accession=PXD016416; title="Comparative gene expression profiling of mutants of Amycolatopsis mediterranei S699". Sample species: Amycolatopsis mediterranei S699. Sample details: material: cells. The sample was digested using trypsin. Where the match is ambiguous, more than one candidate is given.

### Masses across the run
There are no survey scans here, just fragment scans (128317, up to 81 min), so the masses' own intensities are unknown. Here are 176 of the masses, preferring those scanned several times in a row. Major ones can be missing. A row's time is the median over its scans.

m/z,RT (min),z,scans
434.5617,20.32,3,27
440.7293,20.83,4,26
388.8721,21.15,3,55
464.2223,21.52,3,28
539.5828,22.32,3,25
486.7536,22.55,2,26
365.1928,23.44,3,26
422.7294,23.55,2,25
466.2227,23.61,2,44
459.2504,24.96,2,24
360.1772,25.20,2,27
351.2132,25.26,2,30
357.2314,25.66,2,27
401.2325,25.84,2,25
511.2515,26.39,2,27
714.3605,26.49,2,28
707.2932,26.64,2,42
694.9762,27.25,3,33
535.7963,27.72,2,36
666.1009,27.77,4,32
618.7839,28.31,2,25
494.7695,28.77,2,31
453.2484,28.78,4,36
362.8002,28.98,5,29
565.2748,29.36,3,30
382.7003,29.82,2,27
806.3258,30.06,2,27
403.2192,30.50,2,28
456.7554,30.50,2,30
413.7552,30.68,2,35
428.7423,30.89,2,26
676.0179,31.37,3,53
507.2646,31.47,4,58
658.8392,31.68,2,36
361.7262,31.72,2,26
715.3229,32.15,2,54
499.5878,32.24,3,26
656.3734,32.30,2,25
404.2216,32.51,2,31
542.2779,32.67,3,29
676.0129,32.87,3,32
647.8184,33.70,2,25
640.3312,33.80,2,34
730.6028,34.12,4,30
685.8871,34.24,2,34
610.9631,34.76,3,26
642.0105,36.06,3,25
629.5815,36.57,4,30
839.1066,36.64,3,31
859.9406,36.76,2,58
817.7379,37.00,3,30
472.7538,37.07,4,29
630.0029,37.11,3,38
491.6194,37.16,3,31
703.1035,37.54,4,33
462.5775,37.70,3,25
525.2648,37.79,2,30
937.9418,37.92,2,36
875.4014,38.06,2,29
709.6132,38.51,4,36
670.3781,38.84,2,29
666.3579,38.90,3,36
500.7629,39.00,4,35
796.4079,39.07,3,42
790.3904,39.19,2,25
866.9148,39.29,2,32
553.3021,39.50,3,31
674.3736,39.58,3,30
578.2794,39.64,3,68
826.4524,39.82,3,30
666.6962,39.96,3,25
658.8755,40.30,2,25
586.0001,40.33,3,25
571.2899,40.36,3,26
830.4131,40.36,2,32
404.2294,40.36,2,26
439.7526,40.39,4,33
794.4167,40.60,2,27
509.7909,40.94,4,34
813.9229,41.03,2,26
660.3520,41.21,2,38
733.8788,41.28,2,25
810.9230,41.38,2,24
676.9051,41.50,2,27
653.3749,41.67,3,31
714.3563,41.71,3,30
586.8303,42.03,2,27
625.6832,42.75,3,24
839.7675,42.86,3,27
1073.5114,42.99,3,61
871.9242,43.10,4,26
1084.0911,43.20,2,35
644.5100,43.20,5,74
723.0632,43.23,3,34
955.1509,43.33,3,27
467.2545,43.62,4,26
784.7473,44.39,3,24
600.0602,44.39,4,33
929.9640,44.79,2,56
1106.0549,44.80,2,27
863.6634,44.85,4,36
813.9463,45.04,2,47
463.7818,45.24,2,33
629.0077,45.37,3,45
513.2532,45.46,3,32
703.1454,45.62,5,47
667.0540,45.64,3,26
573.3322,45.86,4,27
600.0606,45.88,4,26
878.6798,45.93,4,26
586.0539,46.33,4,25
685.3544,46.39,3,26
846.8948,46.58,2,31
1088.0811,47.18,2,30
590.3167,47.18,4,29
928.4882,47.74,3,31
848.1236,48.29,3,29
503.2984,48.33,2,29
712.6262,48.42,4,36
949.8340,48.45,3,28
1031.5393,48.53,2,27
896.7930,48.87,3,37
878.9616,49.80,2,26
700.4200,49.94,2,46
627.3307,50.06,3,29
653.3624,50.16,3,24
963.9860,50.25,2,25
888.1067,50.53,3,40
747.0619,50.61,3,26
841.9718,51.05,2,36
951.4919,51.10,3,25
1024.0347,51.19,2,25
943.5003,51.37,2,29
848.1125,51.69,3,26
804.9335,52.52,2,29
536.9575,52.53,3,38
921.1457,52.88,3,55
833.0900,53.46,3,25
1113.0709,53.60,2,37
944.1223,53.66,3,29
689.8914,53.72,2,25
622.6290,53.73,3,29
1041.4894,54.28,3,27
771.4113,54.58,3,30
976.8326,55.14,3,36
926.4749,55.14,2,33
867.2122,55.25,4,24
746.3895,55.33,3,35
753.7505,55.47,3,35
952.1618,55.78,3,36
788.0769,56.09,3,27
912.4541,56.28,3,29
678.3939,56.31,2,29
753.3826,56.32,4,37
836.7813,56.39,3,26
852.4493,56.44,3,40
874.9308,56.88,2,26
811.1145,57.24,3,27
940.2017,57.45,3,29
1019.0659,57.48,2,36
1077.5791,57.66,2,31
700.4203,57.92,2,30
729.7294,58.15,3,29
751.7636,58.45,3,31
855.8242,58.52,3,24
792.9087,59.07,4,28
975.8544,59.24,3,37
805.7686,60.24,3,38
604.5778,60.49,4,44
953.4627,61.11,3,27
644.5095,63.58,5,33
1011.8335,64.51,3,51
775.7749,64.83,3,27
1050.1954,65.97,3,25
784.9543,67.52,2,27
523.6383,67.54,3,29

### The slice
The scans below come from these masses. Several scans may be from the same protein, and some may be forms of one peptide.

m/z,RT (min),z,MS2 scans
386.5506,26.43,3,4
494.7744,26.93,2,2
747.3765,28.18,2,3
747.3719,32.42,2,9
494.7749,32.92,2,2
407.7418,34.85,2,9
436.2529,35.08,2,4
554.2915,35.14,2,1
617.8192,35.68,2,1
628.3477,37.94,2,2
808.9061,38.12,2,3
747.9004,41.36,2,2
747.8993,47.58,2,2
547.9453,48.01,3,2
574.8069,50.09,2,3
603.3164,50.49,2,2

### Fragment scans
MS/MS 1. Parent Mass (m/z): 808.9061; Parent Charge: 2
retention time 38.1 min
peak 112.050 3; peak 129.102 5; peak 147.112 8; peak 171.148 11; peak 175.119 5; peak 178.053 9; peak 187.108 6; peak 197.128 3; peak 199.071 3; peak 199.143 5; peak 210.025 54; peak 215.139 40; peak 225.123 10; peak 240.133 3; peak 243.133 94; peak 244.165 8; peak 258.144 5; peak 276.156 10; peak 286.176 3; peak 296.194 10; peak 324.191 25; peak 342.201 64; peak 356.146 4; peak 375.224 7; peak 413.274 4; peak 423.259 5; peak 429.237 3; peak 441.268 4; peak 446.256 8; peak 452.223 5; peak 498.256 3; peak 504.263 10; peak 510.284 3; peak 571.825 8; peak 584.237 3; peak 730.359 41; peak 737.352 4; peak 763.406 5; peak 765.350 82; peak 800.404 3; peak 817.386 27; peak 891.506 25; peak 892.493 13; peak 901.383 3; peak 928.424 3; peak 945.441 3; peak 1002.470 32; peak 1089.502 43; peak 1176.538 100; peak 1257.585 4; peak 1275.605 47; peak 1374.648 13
Identified fragments:
y1 +K	147.112
y2 +E	276.156
y3 +V	375.224
y4 +E	504.263
y6 +PE	730.359
y7 +S	817.386
y8 +Q	945.441
y9 +G	1002.470
y10 +S	1089.502
y11 +S	1176.538
y12 +V	1275.605
y13 +V	1374.648
b2 +EL	243.133
b3 +V	342.201
b4 +V	441.268
b8	800.404
y1-H2O	129.102
y2-H2O	258.144
y8-NH3	928.424
y12-H2O	1257.585
b2-H2O	225.123
b3-H2O	324.191
b4-H2O	423.259
b5-H2O	510.284
a2	215.139
a4	413.274
int VV-CO	171.148
int VS	187.108
int VV	199.143
int VVS	286.176
int PEE	356.146
Best candidate: ELVVSSGQSPEEVEK [99%]

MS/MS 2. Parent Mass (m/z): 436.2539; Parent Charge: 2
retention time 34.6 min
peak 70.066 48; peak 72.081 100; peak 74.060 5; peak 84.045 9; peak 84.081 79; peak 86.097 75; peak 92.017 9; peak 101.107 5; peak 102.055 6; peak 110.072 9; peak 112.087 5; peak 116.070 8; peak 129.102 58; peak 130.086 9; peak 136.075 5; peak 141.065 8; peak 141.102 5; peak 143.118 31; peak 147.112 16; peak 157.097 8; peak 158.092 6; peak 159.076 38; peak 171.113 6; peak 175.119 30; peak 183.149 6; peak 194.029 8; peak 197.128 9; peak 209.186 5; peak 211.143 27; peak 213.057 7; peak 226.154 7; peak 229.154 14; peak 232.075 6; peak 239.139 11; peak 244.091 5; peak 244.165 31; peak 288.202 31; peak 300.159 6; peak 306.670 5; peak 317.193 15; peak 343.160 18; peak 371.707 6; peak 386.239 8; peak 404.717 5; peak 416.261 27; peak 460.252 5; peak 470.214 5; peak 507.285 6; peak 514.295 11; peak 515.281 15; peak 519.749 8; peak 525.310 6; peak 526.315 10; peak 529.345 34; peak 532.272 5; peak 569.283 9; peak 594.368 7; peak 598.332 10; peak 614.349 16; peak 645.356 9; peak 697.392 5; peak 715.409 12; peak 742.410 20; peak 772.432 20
Identified fragments:
y1 +R	175.119
y3 +AA	317.193
y4 +V	416.261
y5 +L	529.345
y6 +E(+57.02)	715.409
y7 +G	772.432
b2 +VG	157.097
b3 +E(+57.02)	343.160
b7	697.392
y1-NH3	158.092
a2	129.102
immonium V	72.081
immonium L/I	86.097
immonium R-NH3	112.087
Best candidate: VGE(+57.02)LVAAR [85%] or none of these [15%]

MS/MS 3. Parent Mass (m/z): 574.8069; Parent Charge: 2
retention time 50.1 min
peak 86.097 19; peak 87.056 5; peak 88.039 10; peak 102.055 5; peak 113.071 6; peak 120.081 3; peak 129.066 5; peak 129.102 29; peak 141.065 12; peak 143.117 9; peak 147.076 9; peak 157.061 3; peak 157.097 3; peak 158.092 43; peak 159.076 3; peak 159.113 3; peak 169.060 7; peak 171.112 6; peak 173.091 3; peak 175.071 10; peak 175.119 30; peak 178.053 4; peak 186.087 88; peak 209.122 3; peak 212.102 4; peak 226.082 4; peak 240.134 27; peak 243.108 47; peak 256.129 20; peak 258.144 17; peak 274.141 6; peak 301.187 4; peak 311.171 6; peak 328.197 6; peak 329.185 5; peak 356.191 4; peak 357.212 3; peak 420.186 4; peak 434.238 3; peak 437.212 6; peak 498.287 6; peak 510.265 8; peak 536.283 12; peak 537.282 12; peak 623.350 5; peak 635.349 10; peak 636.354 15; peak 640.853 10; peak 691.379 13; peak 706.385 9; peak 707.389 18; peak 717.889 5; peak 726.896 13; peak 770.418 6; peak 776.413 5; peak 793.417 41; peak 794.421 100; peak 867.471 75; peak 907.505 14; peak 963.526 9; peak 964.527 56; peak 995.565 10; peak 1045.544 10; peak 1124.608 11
Identified fragments:
y1 +R	175.119
y3 +FD	437.212
y4 +V	536.283
y5 +V	635.349
y6 +A	706.385
y7 +S	793.417
y9 +GI	963.526
b2 +NA	186.087
b3 +G	243.108
b4 +I	356.191
y3-NH3	420.186
b2-NH3	169.060
b3-NH3	226.082
a1	87.056
a2	158.092
a4	328.197
int GIS-H2O	240.134
int GIS	258.144
int SAVV	357.212
immonium L/I	86.097
immonium D	88.039
immonium F	120.081
Best candidate: NAGISAVVFDR [99%]

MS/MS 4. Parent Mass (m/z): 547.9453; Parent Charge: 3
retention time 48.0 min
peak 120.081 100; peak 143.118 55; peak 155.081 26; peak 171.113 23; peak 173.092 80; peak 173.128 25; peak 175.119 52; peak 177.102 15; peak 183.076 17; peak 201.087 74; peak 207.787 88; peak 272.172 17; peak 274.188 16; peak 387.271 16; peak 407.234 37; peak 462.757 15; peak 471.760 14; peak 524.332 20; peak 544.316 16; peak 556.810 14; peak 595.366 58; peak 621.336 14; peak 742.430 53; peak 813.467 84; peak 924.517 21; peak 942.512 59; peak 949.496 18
Identified fragments:
y1 +R	175.119
y2 +V	274.188
y3 +I	387.271
y4 +H	524.332
y5 +A	595.366
y6 +F	742.430
y7 +A	813.467
y7^2+	407.234
y8 +E	942.512
y8^2+	471.760
y10^2+ +GL	556.810
y11^2+ +E	621.336
b2 +EA	201.087
y8-H2O	924.517
y8-H2O^2+	462.757
b2-H2O	183.076
a2	173.092
int GL-CO	143.118
int GL	171.113
immonium F	120.081
Best candidate: EAAEEGLEAFAHIVR [99%]

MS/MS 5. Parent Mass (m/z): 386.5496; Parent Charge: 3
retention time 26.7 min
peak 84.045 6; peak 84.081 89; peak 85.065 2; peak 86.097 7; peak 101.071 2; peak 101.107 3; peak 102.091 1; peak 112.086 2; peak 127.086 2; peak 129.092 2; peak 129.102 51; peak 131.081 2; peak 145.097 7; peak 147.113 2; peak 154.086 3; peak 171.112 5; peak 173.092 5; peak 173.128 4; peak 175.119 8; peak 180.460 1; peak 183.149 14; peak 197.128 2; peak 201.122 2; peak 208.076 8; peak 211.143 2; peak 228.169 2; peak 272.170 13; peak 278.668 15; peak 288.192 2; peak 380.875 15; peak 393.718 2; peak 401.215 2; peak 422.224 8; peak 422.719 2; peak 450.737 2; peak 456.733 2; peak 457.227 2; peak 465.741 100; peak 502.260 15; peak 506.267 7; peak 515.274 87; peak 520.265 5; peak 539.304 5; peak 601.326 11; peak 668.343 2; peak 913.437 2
Identified fragments:
y1 +R	175.119
y2 +P	272.170
y4^2+ +QR	278.668
y6^2+ +TE	393.718
y7^2+ +G	422.224
y8^2+ +S	465.741
y9^2+ +V	515.274
b2 +KV	228.169
y4-NH3	539.304
y5-NH3	668.343
y8-NH3	913.437
y8-H2O^2+	456.733
y8-NH3^2+	457.227
y9-H2O^2+	506.267
b2-NH3	211.143
a1	101.107
p-NH3^3+	380.875
immonium E-H2O	84.045
immonium K-NH3	84.081
immonium Q	101.071
immonium R-NH3	112.086
Best candidate: KVSGTEQRPR [99%]

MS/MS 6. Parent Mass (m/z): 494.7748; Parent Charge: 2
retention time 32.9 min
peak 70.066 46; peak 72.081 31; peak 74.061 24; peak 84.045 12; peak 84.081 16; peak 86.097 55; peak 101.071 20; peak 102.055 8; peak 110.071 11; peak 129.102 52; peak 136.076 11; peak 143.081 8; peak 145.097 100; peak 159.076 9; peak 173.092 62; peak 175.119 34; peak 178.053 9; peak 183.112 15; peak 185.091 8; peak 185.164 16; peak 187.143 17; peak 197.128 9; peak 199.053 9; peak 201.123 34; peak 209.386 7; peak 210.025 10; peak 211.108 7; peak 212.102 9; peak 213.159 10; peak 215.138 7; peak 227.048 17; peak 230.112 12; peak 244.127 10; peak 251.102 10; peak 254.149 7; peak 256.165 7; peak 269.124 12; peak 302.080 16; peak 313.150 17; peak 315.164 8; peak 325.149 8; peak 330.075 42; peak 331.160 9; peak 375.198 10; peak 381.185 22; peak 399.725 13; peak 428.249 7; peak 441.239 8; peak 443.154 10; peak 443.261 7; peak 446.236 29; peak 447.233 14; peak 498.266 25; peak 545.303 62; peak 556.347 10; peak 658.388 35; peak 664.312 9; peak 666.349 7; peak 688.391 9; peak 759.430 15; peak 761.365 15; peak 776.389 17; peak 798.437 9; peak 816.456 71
Identified fragments:
y1 +R	175.119
y3 +AE	375.198
y4 +A	446.236
y5 +V	545.303
y6 +I	658.388
y7 +T	759.430
y8 +G	816.456
b2 +TA	173.092
b3 +G	230.112
b4 +T	331.160
y8-H2O^2+	399.725
b3-H2O	212.102
b4-H2O	313.150
a1	74.061
a2	145.097
int AA	143.081
int GT	159.076
int IV-CO	185.164
int TI-CO	187.143
int TI-H2O	197.128
int IV	213.159
int TI	215.138
immonium V	72.081
immonium E-H2O	84.045
immonium L/I	86.097
immonium E	102.055
Best candidate: TAGTIVAAER [99%]

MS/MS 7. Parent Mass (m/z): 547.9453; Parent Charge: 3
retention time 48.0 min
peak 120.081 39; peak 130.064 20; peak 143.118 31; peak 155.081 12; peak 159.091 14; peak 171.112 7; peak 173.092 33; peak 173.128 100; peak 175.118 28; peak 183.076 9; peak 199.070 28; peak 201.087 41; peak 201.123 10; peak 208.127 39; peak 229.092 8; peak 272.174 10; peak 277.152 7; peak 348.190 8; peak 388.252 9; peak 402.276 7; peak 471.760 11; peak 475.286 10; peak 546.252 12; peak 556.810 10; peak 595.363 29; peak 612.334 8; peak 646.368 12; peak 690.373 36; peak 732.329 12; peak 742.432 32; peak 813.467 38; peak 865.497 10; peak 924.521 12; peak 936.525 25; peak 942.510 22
The same precursor as scan 4 and at about the same time. Shared peaks include scan 4's b2, y1, y5, y6, y7, y8, y8^2+ and y10^2+.
Identified fragments:
y1 +R	175.118
y5	595.363
y6 +F	742.432
y7 +A	813.467
y8 +E	942.510
y8^2+	471.760
y10^2+ +GL	556.810
b2 +EA	201.087
y11-H2O^2+	612.334
b2-H2O	183.076
a2	173.092
int GL-CO	143.118
int GL	171.112
immonium F	120.081
Best candidate: EAAEEGLEAFAHIVR [99%]

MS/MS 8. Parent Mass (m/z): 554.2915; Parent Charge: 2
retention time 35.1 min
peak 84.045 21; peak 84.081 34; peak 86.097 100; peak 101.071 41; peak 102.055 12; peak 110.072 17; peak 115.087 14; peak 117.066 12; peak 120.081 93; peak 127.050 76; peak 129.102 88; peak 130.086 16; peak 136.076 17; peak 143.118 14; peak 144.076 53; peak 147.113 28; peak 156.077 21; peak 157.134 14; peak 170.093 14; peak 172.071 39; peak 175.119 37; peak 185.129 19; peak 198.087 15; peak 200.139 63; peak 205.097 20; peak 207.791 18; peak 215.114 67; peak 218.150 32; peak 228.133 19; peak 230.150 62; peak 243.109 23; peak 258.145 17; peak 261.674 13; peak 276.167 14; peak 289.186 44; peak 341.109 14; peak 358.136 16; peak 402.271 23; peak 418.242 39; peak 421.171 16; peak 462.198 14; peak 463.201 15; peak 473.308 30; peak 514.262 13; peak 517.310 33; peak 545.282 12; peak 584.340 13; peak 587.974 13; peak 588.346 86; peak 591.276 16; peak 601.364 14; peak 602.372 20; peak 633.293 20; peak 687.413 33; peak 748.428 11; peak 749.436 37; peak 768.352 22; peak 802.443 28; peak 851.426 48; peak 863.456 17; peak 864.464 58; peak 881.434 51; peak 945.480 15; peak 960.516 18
Identified fragments:
y1 +R	175.119
y4 +GSV	418.242
y5 +V	517.310
y6 +A	588.346
y7 +V	687.413
y8 +D	802.443
y10 +GT	960.516
b2 +FG	205.097
b4 +TD	421.171
b6 +VA	591.276
p-H2O^2+	545.282
int AVG	228.133
immonium F	120.081
Best candidate: FGTDVAVGSVR [99%]

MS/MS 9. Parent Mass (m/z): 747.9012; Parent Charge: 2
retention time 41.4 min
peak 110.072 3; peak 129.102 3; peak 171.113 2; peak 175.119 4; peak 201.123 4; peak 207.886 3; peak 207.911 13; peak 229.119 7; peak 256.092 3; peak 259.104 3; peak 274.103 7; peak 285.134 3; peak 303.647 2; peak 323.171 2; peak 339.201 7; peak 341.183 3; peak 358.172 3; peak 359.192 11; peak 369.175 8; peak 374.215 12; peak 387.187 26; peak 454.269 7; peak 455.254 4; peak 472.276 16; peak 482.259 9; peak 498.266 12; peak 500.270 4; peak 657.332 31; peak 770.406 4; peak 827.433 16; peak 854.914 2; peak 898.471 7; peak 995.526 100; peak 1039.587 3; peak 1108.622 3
Identified fragments:
y1 +R	175.119
y4 +AAG	374.215
y7 +PAD	657.332
y8 +L	770.406
y9 +G	827.433
y10 +A	898.471
y11 +P	995.526
y11^2+	498.266
y12 +L	1108.622
b2 +LG	171.113
b4 +TD	387.187
b5 +L	500.270
b4-H2O	369.175
b5-H2O	482.259
a4	359.192
a5	472.276
int DL-CO	201.123
int DL	229.119
int GTD-H2O	256.092
int GTD	274.103
int LPAG	339.201
Best candidate: LGTDLPAGLPADAAGR [99%]

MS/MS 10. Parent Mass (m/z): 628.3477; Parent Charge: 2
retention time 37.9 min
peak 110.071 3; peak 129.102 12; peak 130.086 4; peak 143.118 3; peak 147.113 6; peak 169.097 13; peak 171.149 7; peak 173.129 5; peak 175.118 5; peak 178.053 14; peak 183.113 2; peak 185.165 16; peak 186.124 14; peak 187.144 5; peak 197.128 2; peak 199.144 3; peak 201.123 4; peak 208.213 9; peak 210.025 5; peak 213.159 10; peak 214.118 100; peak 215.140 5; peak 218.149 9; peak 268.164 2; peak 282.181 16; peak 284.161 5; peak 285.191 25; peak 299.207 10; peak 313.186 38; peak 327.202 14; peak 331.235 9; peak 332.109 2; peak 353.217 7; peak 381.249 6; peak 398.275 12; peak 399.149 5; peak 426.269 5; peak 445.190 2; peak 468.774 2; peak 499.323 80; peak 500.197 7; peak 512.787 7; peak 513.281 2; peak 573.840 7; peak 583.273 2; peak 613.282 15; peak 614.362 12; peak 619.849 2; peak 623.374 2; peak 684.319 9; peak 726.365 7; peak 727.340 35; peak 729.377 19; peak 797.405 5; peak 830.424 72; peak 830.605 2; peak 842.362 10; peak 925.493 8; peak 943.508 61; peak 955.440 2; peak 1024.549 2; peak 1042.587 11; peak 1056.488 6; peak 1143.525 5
Identified fragments:
y1 +K	147.113
y2 +A	218.149
y3 +L	331.235
y5 +PA	499.323
y7 +DD	729.377
y8 +T	830.424
y9 +L	943.508
b3 +GGV	214.118
b4 +V	313.186
b5 +L	426.269
y1-H2O	129.102
y1-NH3	130.086
y2-NH3	201.123
y9-H2O	925.493
y10-H2O^2+	512.787
y10-NH3^2+	513.281
a3	186.124
a4	285.191
a5	398.275
int PA	169.097
int VV-CO	171.149
int VL-CO	185.165
int LT-CO	187.144
int LT-H2O	197.128
int VV	199.144
int VL	213.159
int LT	215.140
int PAL	282.181
int TDD	332.109
int PALA	353.217
int DDPA	399.149
int LTDD	445.190
Best candidate: GGVVLTDDPALAK [99%]

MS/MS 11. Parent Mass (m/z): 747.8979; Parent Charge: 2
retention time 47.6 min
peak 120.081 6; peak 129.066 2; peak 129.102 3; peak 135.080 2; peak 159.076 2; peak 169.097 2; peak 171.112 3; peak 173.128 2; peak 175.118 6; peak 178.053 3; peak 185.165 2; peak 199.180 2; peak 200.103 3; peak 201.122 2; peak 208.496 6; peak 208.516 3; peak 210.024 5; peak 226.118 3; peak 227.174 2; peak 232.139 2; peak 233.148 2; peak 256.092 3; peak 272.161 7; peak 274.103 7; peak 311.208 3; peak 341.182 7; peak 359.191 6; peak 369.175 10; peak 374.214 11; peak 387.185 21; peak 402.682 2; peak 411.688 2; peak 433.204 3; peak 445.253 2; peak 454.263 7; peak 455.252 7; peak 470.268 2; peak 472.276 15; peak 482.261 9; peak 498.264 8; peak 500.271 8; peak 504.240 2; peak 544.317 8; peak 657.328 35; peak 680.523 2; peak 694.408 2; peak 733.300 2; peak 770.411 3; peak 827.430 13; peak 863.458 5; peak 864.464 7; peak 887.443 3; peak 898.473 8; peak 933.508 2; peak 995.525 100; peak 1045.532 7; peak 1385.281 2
Same precursor as scan 9, but 6 min later. Shared peaks include scan 9's y1, y4, y7, y8, y9, y10, y11 and y11^2+.
Identified fragments:
y1 +R	175.118
y2 +G	232.139
y4 +AA	374.214
y7 +PAD	657.328
y8 +L	770.411
y9 +G	827.430
y10 +A	898.473
y11 +P	995.525
y11^2+	498.264
b2 +LG	171.112
b3 +T	272.161
b4 +D	387.185
b5 +L	500.271
b4-H2O	369.175
b5-H2O	482.261
a4	359.191
a5	472.276
int AG	129.066
int GT	159.076
int PA	169.097
int AAG	200.103
int PAG	226.118
int GTD-H2O	256.092
int GTD	274.103
Best candidate: LGTDLPAGLPADAAGR [99%]

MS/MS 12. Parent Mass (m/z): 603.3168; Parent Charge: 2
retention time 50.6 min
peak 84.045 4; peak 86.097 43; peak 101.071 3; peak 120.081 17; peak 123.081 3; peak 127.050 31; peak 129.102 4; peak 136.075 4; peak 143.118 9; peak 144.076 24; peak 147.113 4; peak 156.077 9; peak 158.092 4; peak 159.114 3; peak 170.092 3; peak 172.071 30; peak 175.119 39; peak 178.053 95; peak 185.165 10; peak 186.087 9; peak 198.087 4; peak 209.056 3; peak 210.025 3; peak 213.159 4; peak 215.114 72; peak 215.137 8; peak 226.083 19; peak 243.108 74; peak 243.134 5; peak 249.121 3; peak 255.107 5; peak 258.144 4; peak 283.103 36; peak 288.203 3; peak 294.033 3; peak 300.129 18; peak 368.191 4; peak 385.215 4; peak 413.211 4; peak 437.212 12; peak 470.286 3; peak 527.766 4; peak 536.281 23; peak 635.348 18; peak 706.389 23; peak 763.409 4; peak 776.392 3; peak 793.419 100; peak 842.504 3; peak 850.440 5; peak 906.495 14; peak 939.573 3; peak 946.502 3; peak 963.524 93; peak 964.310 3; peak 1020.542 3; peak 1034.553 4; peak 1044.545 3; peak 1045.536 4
Relative to scan 3, the neutral mass is about 57.02 Da heavier. Recurring here: that scan's y1, y3, y4, y5, y6, y7 and y9. Shifted by that mass: scan 3's b2 to 243.108, b3 to 300.129, b4 to 413.211.
Identified fragments:
y1 +R	175.119
y3 +FD	437.212
y4 +V	536.281
y5 +V	635.348
y6 +A	706.389
y7 +S	793.419
y8 +I	906.495
y9 +G	963.524
y10 +A	1034.553
b1 +(+57.02)-N	172.071
b2 +A	243.108
b3 +G	300.129
b4 +I	413.211
y1-NH3	158.092
y7-NH3	776.392
y9-NH3	946.502
b2-NH3	226.083
b3-NH3	283.103
a1	144.076
a2	215.114
a4	385.215
int GIS	258.144
immonium L/I	86.097
immonium F	120.081
Best candidate: (+57.02)-NAGISAVVFDR [75%] or none of these [25%]

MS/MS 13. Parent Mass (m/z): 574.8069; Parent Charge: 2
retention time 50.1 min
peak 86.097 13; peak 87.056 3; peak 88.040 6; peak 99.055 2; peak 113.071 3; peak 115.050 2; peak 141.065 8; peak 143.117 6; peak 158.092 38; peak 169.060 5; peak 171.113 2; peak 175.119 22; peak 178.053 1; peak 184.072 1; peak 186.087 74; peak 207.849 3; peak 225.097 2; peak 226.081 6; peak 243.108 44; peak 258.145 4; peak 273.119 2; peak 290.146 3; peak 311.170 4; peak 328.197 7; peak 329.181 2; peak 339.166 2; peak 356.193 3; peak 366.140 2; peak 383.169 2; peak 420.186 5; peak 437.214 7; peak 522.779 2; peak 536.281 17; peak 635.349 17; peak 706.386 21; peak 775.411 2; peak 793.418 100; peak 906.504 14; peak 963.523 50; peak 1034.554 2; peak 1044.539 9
Same precursor as scan 3 and at about the same time. Shared peaks include that scan's b4, y1, y3, y4, y5, y6, y7 and y9.
Identified fragments:
y1 +R	175.119
y2 +D	290.146
y3 +F	437.214
y4 +V	536.281
y5 +V	635.349
y6 +A	706.386
y7 +S	793.418
y8 +I	906.504
y9 +G	963.523
y10 +A	1034.554
b2 +NA	186.087
b3 +G	243.108
b4 +I	356.193
y2-NH3	273.119
y3-NH3	420.186
y7-H2O	775.411
b2-NH3	169.060
b3-H2O	225.097
b3-NH3	226.081
b4-NH3	339.166
a1	87.056
a2	158.092
a4	328.197
int GI-CO	143.117
int GI	171.113
int GIS	258.145
int AGIS	329.181
immonium L/I	86.097
immonium D	88.040
Best candidate: NAGISAVVFDR [99%]

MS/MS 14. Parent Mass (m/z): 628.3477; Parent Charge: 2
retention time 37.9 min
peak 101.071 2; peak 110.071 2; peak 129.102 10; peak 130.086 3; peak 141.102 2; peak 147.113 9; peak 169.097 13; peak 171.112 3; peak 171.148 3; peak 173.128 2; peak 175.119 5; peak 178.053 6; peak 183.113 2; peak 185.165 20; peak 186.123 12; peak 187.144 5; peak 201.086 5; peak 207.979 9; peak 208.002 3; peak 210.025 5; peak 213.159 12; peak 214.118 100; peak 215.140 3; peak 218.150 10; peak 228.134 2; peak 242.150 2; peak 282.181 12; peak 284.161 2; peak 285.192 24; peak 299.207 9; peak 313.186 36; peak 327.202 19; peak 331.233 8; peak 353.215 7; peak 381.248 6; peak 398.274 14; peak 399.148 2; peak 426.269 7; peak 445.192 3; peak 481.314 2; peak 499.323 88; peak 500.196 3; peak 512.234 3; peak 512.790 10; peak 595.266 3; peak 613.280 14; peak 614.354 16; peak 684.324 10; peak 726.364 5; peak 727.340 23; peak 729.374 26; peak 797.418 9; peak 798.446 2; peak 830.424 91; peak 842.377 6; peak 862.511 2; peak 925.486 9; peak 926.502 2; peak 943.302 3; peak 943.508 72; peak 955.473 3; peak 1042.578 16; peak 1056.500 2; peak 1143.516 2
Same precursor as scan 10 and at about the same time. Recurring here: scan 10's b5, y1, y2, y3, y5, y7, y8 and y9.
Identified fragments:
y1 +K	147.113
y2 +A	218.150
y3 +L	331.233
y5 +PA	499.323
y6 +D	614.354
y7 +D	729.374
y8 +T	830.424
y9 +L	943.508
y10 +V	1042.578
b3 +GGV	214.118
b4 +V	313.186
b5 +L	426.269
y1-H2O	129.102
y1-NH3	130.086
y10-H2O^2+	512.790
a3	186.123
a4	285.192
a5	398.274
int PA-CO	141.102
int PA	169.097
int VL-CO	185.165
int LT-CO	187.144
int VL	213.159
int LT	215.140
int PAL	282.181
int PALA	353.215
int DDPA	399.148
int LTDD	445.192
Best candidate: GGVVLTDDPALAK [99%]

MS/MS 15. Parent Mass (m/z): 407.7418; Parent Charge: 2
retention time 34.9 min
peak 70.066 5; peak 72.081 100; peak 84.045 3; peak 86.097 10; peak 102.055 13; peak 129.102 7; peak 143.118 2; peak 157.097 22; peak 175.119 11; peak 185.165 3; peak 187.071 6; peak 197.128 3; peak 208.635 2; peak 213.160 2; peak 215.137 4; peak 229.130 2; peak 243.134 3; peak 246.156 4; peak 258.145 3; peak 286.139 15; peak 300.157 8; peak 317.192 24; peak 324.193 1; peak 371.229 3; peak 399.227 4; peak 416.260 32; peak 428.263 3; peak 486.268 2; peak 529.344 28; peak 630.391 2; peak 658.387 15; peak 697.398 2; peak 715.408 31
Relative to scan 2, the neutral mass is about 57.02 Da lighter. Recurring here: scan 2's b2, y1, y3, y4 and y5. Shifted by that mass: scan 2's b3 to 286.139, y6 to 658.387, y7 to 715.408.
Identified fragments:
y1 +R	175.119
y2 +A	246.156
y3 +A	317.192
y4 +V	416.260
y4^2+	208.635
y5 +L	529.344
y6 +E	658.387
y7 +G	715.408
b2 +VG	157.097
b3 +E	286.139
b4 +L	399.227
y2-NH3	229.130
y7-H2O	697.398
a2	129.102
a3	258.145
a4	371.229
int LV-CO	185.165
int GE	187.071
int LV	213.160
int EL-CO	215.137
int EL	243.134
int GEL	300.157
immonium V	72.081
immonium E-H2O	84.045
immonium L/I	86.097
immonium E	102.055
Best candidate: VGELVAAR [99%]

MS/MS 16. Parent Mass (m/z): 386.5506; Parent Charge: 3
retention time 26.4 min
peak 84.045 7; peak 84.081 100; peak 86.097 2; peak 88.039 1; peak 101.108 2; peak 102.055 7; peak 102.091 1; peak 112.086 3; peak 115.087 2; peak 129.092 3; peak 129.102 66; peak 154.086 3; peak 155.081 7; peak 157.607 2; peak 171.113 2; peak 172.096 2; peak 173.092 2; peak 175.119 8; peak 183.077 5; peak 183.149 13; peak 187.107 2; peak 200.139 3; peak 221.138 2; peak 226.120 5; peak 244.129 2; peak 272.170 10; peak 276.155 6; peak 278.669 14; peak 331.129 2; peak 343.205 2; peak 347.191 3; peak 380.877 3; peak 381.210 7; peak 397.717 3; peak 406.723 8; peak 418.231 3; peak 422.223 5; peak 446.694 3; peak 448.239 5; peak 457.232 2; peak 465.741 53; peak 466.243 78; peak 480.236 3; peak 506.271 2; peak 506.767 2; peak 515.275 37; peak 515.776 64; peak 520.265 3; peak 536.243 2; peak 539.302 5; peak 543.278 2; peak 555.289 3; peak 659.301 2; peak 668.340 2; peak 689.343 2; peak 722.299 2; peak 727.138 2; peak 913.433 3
Same precursor as scan 5 and at about the same time. Recurring here: scan 5's y1, y2, y4^2+, y7^2+, y8^2+ and y9^2+.
Identified fragments:
y1 +R	175.119
y2 +P	272.170
y4^2+ +QR	278.669
y7^2+ +GTE	422.223
y8^2+ +S	465.741
y9^2+ +V	515.275
y4-NH3	539.302
y5-NH3	668.340
y8-NH3^2+	457.232
y9-H2O^2+	506.271
y9-NH3^2+	506.767
a1	101.108
p-NH3^3+	380.877
int VSG-H2O	226.120
int VSG	244.129
immonium E-H2O	84.045
immonium K-NH3	84.081
immonium E	102.055
immonium R-NH3	112.086
Best candidate: KVSGTEQRPR [99%]

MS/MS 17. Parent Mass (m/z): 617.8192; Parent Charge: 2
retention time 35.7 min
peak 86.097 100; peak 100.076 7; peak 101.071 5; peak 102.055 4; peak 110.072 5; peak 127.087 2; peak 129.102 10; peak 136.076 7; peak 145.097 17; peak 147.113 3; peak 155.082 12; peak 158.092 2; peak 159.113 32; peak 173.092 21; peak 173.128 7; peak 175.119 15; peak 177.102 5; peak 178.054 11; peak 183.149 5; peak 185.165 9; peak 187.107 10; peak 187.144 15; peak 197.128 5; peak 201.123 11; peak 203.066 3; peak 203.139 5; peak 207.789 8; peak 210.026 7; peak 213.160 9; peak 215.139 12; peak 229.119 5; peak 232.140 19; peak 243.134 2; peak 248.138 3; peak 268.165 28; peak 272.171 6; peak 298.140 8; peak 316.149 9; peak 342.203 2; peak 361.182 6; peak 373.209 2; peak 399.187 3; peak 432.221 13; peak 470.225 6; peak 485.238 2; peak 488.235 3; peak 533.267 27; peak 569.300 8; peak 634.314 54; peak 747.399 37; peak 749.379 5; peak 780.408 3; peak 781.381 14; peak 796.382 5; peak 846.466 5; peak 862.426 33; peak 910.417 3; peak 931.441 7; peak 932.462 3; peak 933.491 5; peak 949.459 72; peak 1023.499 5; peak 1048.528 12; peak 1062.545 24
Identified fragments:
y1 +R	175.119
y2 +G	232.140
y3 +E	361.182
y4 +A	432.221
y5 +T	533.267
y6 +T	634.314
y7 +L	747.399
y8 +D	862.426
y9 +S	949.459
y10 +L	1062.545
b2 +AT	173.092
b4 +LS	373.209
b5 +D	488.235
y1-NH3	158.092
y9-H2O	931.441
b2-H2O	155.082
b3-H2O	268.165
b5-H2O	470.225
a2	145.097
int LS-CO	173.128
int TL-CO	187.144
int TL-H2O	197.128
int LS	201.123
int SD	203.066
int TL	215.139
int DL	229.119
int LSD-H2O	298.140
int LSD	316.149
immonium L/I	86.097
immonium E	102.055
Best candidate: ATLSDLTTAEGR [99%]

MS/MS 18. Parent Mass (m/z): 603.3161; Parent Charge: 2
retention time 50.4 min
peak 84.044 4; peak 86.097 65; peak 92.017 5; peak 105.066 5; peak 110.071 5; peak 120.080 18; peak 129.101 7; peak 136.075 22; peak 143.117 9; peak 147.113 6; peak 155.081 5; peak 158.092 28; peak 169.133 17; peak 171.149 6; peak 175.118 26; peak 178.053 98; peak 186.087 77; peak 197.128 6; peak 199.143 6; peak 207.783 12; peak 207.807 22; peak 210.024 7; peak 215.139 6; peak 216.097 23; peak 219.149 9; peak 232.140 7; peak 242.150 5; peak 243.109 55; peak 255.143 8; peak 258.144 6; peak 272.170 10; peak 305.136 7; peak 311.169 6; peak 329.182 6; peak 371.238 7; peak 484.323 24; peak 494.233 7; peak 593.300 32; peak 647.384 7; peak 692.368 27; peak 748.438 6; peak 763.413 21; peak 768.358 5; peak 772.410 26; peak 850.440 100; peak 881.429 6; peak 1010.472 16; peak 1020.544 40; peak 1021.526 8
Against scan 3, the neutral mass is about 57.02 Da heavier. Recurring here: that scan's b2, b3 and y1. Shifted by that mass: that scan's y3 to 494.233, y4 to 593.300, y5 to 692.368, y6 to 763.413, y7 to 850.440.
Identified fragments:
y1 +R	175.118
y3 +FD(+57.02)	494.233
y4 +V	593.300
y5 +V	692.368
y6 +A	763.413
y7 +S	850.440
y9 +GI	1020.544
b2 +NA	186.087
b3 +G	243.109
a2	158.092
int VV-CO	171.149
int VV	199.143
int AGI	242.150
int GIS	258.144
int AGIS	329.182
immonium L/I	86.097
immonium F	120.080
Best candidate: NAGISAVVFD(+57.02)R [75%] or none of these [25%]

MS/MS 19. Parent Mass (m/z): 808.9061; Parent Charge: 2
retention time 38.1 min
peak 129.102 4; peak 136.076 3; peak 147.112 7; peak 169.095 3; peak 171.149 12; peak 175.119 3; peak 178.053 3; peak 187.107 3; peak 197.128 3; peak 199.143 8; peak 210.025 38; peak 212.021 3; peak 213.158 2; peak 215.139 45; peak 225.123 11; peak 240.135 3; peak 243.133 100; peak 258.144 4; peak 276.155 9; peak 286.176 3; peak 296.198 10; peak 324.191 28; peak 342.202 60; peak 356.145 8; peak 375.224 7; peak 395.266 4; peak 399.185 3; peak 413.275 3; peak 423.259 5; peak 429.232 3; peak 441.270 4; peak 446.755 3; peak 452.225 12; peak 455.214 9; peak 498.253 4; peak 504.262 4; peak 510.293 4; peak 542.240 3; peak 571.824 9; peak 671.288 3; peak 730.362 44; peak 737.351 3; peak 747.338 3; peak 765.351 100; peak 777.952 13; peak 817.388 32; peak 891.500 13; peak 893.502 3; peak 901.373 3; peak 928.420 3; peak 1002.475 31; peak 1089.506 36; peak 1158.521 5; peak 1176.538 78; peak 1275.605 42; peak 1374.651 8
Same precursor as scan 1 and at about the same time. The peaks in common include scan 1's y3, y4, y6, y7, y9, y10, y11 and y12.
Identified fragments:
y1 +K	147.112
y2 +E	276.155
y3 +V	375.224
y4 +E	504.262
y6 +PE	730.362
y7 +S	817.388
y9 +GQ	1002.475
y10 +S	1089.506
y11 +S	1176.538
y12 +V	1275.605
b2 +EL	243.133
b3 +V	342.202
b4 +V	441.270
y1-H2O	129.102
y2-H2O	258.144
y8-NH3	928.420
y11-H2O	1158.521
b2-H2O	225.123
b3-H2O	324.191
b4-H2O	423.259
b5-H2O	510.293
a2	215.139
a4	413.275
int VS-H2O	169.095
int VV-CO	171.149
int VS	187.107
int VV	199.143
int LV	213.158
int VVS	286.176
int PEE	356.145
int PEEV	455.214
Best candidate: ELVVSSGQSPEEVEK [99%]

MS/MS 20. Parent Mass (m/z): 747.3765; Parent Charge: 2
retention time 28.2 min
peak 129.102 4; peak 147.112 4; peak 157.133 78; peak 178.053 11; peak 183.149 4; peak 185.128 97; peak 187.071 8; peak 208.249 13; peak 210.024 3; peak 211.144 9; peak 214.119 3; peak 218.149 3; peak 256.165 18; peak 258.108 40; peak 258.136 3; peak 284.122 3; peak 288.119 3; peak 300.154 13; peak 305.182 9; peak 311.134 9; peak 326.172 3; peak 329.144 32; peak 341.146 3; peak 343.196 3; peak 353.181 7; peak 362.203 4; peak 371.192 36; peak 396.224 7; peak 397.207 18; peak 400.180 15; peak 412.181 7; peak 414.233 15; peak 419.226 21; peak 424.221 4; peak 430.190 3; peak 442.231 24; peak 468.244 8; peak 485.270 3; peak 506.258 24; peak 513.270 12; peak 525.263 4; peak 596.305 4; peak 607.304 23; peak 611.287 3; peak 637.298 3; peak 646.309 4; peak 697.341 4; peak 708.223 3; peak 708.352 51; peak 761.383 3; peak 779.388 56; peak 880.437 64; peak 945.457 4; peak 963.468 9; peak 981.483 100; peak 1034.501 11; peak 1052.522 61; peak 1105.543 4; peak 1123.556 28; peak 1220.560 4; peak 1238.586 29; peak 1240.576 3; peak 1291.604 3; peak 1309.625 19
Identified fragments:
y1 +K	147.112
y2 +A	218.149
y3 +S	305.182
y4 +G	362.203
y5 +G	419.226
y6 +S	506.258
y7 +T	607.304
y8 +T	708.352
y9 +A	779.388
y10 +T	880.437
y11 +T	981.483
y12 +A	1052.522
y13 +A	1123.556
y14 +D	1238.586
y15 +A	1309.625
b2 +AL	185.128
b3 +A	256.165
b4 +D	371.192
b5 +A	442.231
b6 +A	513.270
y1-H2O	129.102
y9-H2O	761.383
y11-H2O	963.468
y13-H2O	1105.543
y14-NH3^2+	611.287
y15-H2O	1291.604
y15-H2O^2+	646.309
b4-H2O	353.181
b5-H2O	424.221
b7-H2O	596.305
a2	157.133
a4	343.196
a5	414.233
a6	485.270
int AD	187.071
int ADA	258.108
int LAD	300.154
int ADAA	329.144
Best candidate: ALADAATTATTSGGSAK [99%]

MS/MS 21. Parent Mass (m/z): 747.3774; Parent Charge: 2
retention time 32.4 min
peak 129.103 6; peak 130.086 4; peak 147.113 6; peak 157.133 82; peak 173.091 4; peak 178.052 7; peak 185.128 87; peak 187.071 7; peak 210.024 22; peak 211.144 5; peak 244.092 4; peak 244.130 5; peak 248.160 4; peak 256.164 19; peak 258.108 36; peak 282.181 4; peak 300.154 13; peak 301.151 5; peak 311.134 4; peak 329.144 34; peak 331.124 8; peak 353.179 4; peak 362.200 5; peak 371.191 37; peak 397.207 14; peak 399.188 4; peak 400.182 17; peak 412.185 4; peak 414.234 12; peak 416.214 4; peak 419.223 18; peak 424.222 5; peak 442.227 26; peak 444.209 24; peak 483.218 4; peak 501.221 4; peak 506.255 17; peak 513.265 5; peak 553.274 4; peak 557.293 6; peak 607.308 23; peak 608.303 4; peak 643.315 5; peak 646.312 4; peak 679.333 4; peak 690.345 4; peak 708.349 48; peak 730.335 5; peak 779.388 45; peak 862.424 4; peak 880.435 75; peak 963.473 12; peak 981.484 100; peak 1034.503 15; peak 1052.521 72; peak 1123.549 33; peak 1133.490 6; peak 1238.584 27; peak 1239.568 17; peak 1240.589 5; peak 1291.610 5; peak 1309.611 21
The same precursor as scan 20, but 4 min later. Recurring here: that scan's y8, y9, y10, y11, y12, y13, y14 and y15.
Identified fragments:
y1 +K	147.113
y4 +GSA	362.200
y5 +G	419.223
y6 +S	506.255
y7 +T	607.308
y8 +T	708.349
y9 +A	779.388
y10 +T	880.435
y11 +T	981.484
y12 +A	1052.521
y13 +A	1123.549
y14 +D	1238.584
y15 +A	1309.611
b2 +AL	185.128
b3 +A	256.164
b4 +D	371.191
b5 +A	442.227
b6 +A	513.265
y1-H2O	129.103
y1-NH3	130.086
y8-H2O	690.345
y10-H2O	862.424
y11-H2O	963.473
y12-H2O	1034.503
y13-H2O^2+	553.274
y15-H2O	1291.610
y15-H2O^2+	646.312
b4-H2O	353.179
b5-H2O	424.222
a2	157.133
a5	414.234
int AT	173.091
int AD	187.071
int AAT	244.130
int ADA	258.108
int LAD	300.154
int ADAA	329.144
Best candidate: ALADAATTATTSGGSAK [99%]

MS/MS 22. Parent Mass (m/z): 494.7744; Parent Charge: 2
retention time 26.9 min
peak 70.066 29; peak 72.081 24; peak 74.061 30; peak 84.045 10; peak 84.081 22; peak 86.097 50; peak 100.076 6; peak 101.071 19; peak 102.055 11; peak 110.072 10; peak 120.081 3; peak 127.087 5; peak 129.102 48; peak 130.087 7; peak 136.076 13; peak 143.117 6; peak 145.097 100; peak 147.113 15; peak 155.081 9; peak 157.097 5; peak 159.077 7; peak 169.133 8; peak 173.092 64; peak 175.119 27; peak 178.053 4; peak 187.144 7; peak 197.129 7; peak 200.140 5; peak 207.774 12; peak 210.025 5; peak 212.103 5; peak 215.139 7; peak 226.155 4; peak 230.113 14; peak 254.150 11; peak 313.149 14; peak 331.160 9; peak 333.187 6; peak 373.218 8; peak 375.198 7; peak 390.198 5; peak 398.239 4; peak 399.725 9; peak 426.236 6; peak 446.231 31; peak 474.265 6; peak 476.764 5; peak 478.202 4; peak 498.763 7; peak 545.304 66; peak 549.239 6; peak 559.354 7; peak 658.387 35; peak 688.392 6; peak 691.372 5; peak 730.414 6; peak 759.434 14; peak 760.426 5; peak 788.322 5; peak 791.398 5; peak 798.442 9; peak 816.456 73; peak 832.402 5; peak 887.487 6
The same precursor as scan 6, but 6 min earlier. Shared peaks include scan 6's b4, y1, y3, y4, y5, y6, y7 and y8.
Identified fragments:
y1 +R	175.119
y3 +AE	375.198
y4 +A	446.231
y5 +V	545.304
y6 +I	658.387
y7 +T	759.434
y8 +G	816.456
y9 +A	887.487
b2 +TA	173.092
b3 +G	230.113
b4 +T	331.160
y8-H2O	798.442
y8-H2O^2+	399.725
b2-H2O	155.081
b3-H2O	212.103
b4-H2O	313.149
b5-H2O	426.236
a1	74.061
a2	145.097
int GT	159.077
int TI-CO	187.144
int TI-H2O	197.129
int TI	215.139
immonium V	72.081
immonium E-H2O	84.045
immonium L/I	86.097
immonium E	102.055
Best candidate: TAGTIVAAER [99%]

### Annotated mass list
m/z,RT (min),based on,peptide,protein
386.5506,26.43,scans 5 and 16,KVSGTEQRPR,rplR
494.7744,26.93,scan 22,TAGTIVAAER,Lipoprotein (A0A9R0P5K0)
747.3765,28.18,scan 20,ALADAATTATTSGGSAK,Lipoprotein (A0A9R0P5K0)
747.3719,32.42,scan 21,ALADAATTATTSGGSAK,Lipoprotein (A0A9R0P5K0)
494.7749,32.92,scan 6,TAGTIVAAER,Lipoprotein (A0A9R0P5K0)
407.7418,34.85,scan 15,VGELVAAR,rplR
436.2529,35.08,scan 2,VGE(+57.02)LVAAR,rplR
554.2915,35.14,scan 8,FGTDVAVGSVR,Lipoprotein (A0A9R0P5K0)
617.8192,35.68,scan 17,ATLSDLTTAEGR,TetR family transcriptional regulator (A0A9R0P2Z0)
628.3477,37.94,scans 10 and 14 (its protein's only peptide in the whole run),GGVVLTDDPALAK,glyA (rests on one peptide)
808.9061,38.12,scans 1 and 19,ELVVSSGQSPEEVEK,ATP-binding protein (A0A9R0NS38)
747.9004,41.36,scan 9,LGTDLPAGLPADAAGR,Lipoprotein (A0A9R0P5K0)
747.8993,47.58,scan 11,LGTDLPAGLPADAAGR,Lipoprotein (A0A9R0P5K0)
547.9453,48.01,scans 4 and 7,EAAEEGLEAFAHIVR,TetR family transcriptional regulator (A0A9R0P2Z0)
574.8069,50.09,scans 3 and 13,NAGISAVVFDR,rplR
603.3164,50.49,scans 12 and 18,(+57.02)-NAGISAVVFDR (uncertain),"rplR, if the peptide is right"

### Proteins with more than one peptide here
- Scans 2, 3, 5, 13, 15 and 16: 3 peptides of Large ribosomal subunit protein uL18 (rplR, A0A9R0NRA9). These scans cover residues 35-44, 91-98 and 101-111 of its 134 residues. Scans 12 and 18 may belong here too.
- Scans 4, 7 and 17: 2 peptides of TetR family transcriptional regulator (RAM_34550, A0A9R0P2Z0). These scans cover residues 117-143 of its 235 residues.
- Scans 6, 8, 9, 11, 20, 21 and 22: 4 peptides of Lipoprotein (RAM_41010, A0A9R0P5K0). These scans cover residues 31-58, 149-158 and 178-193 of its 249 residues.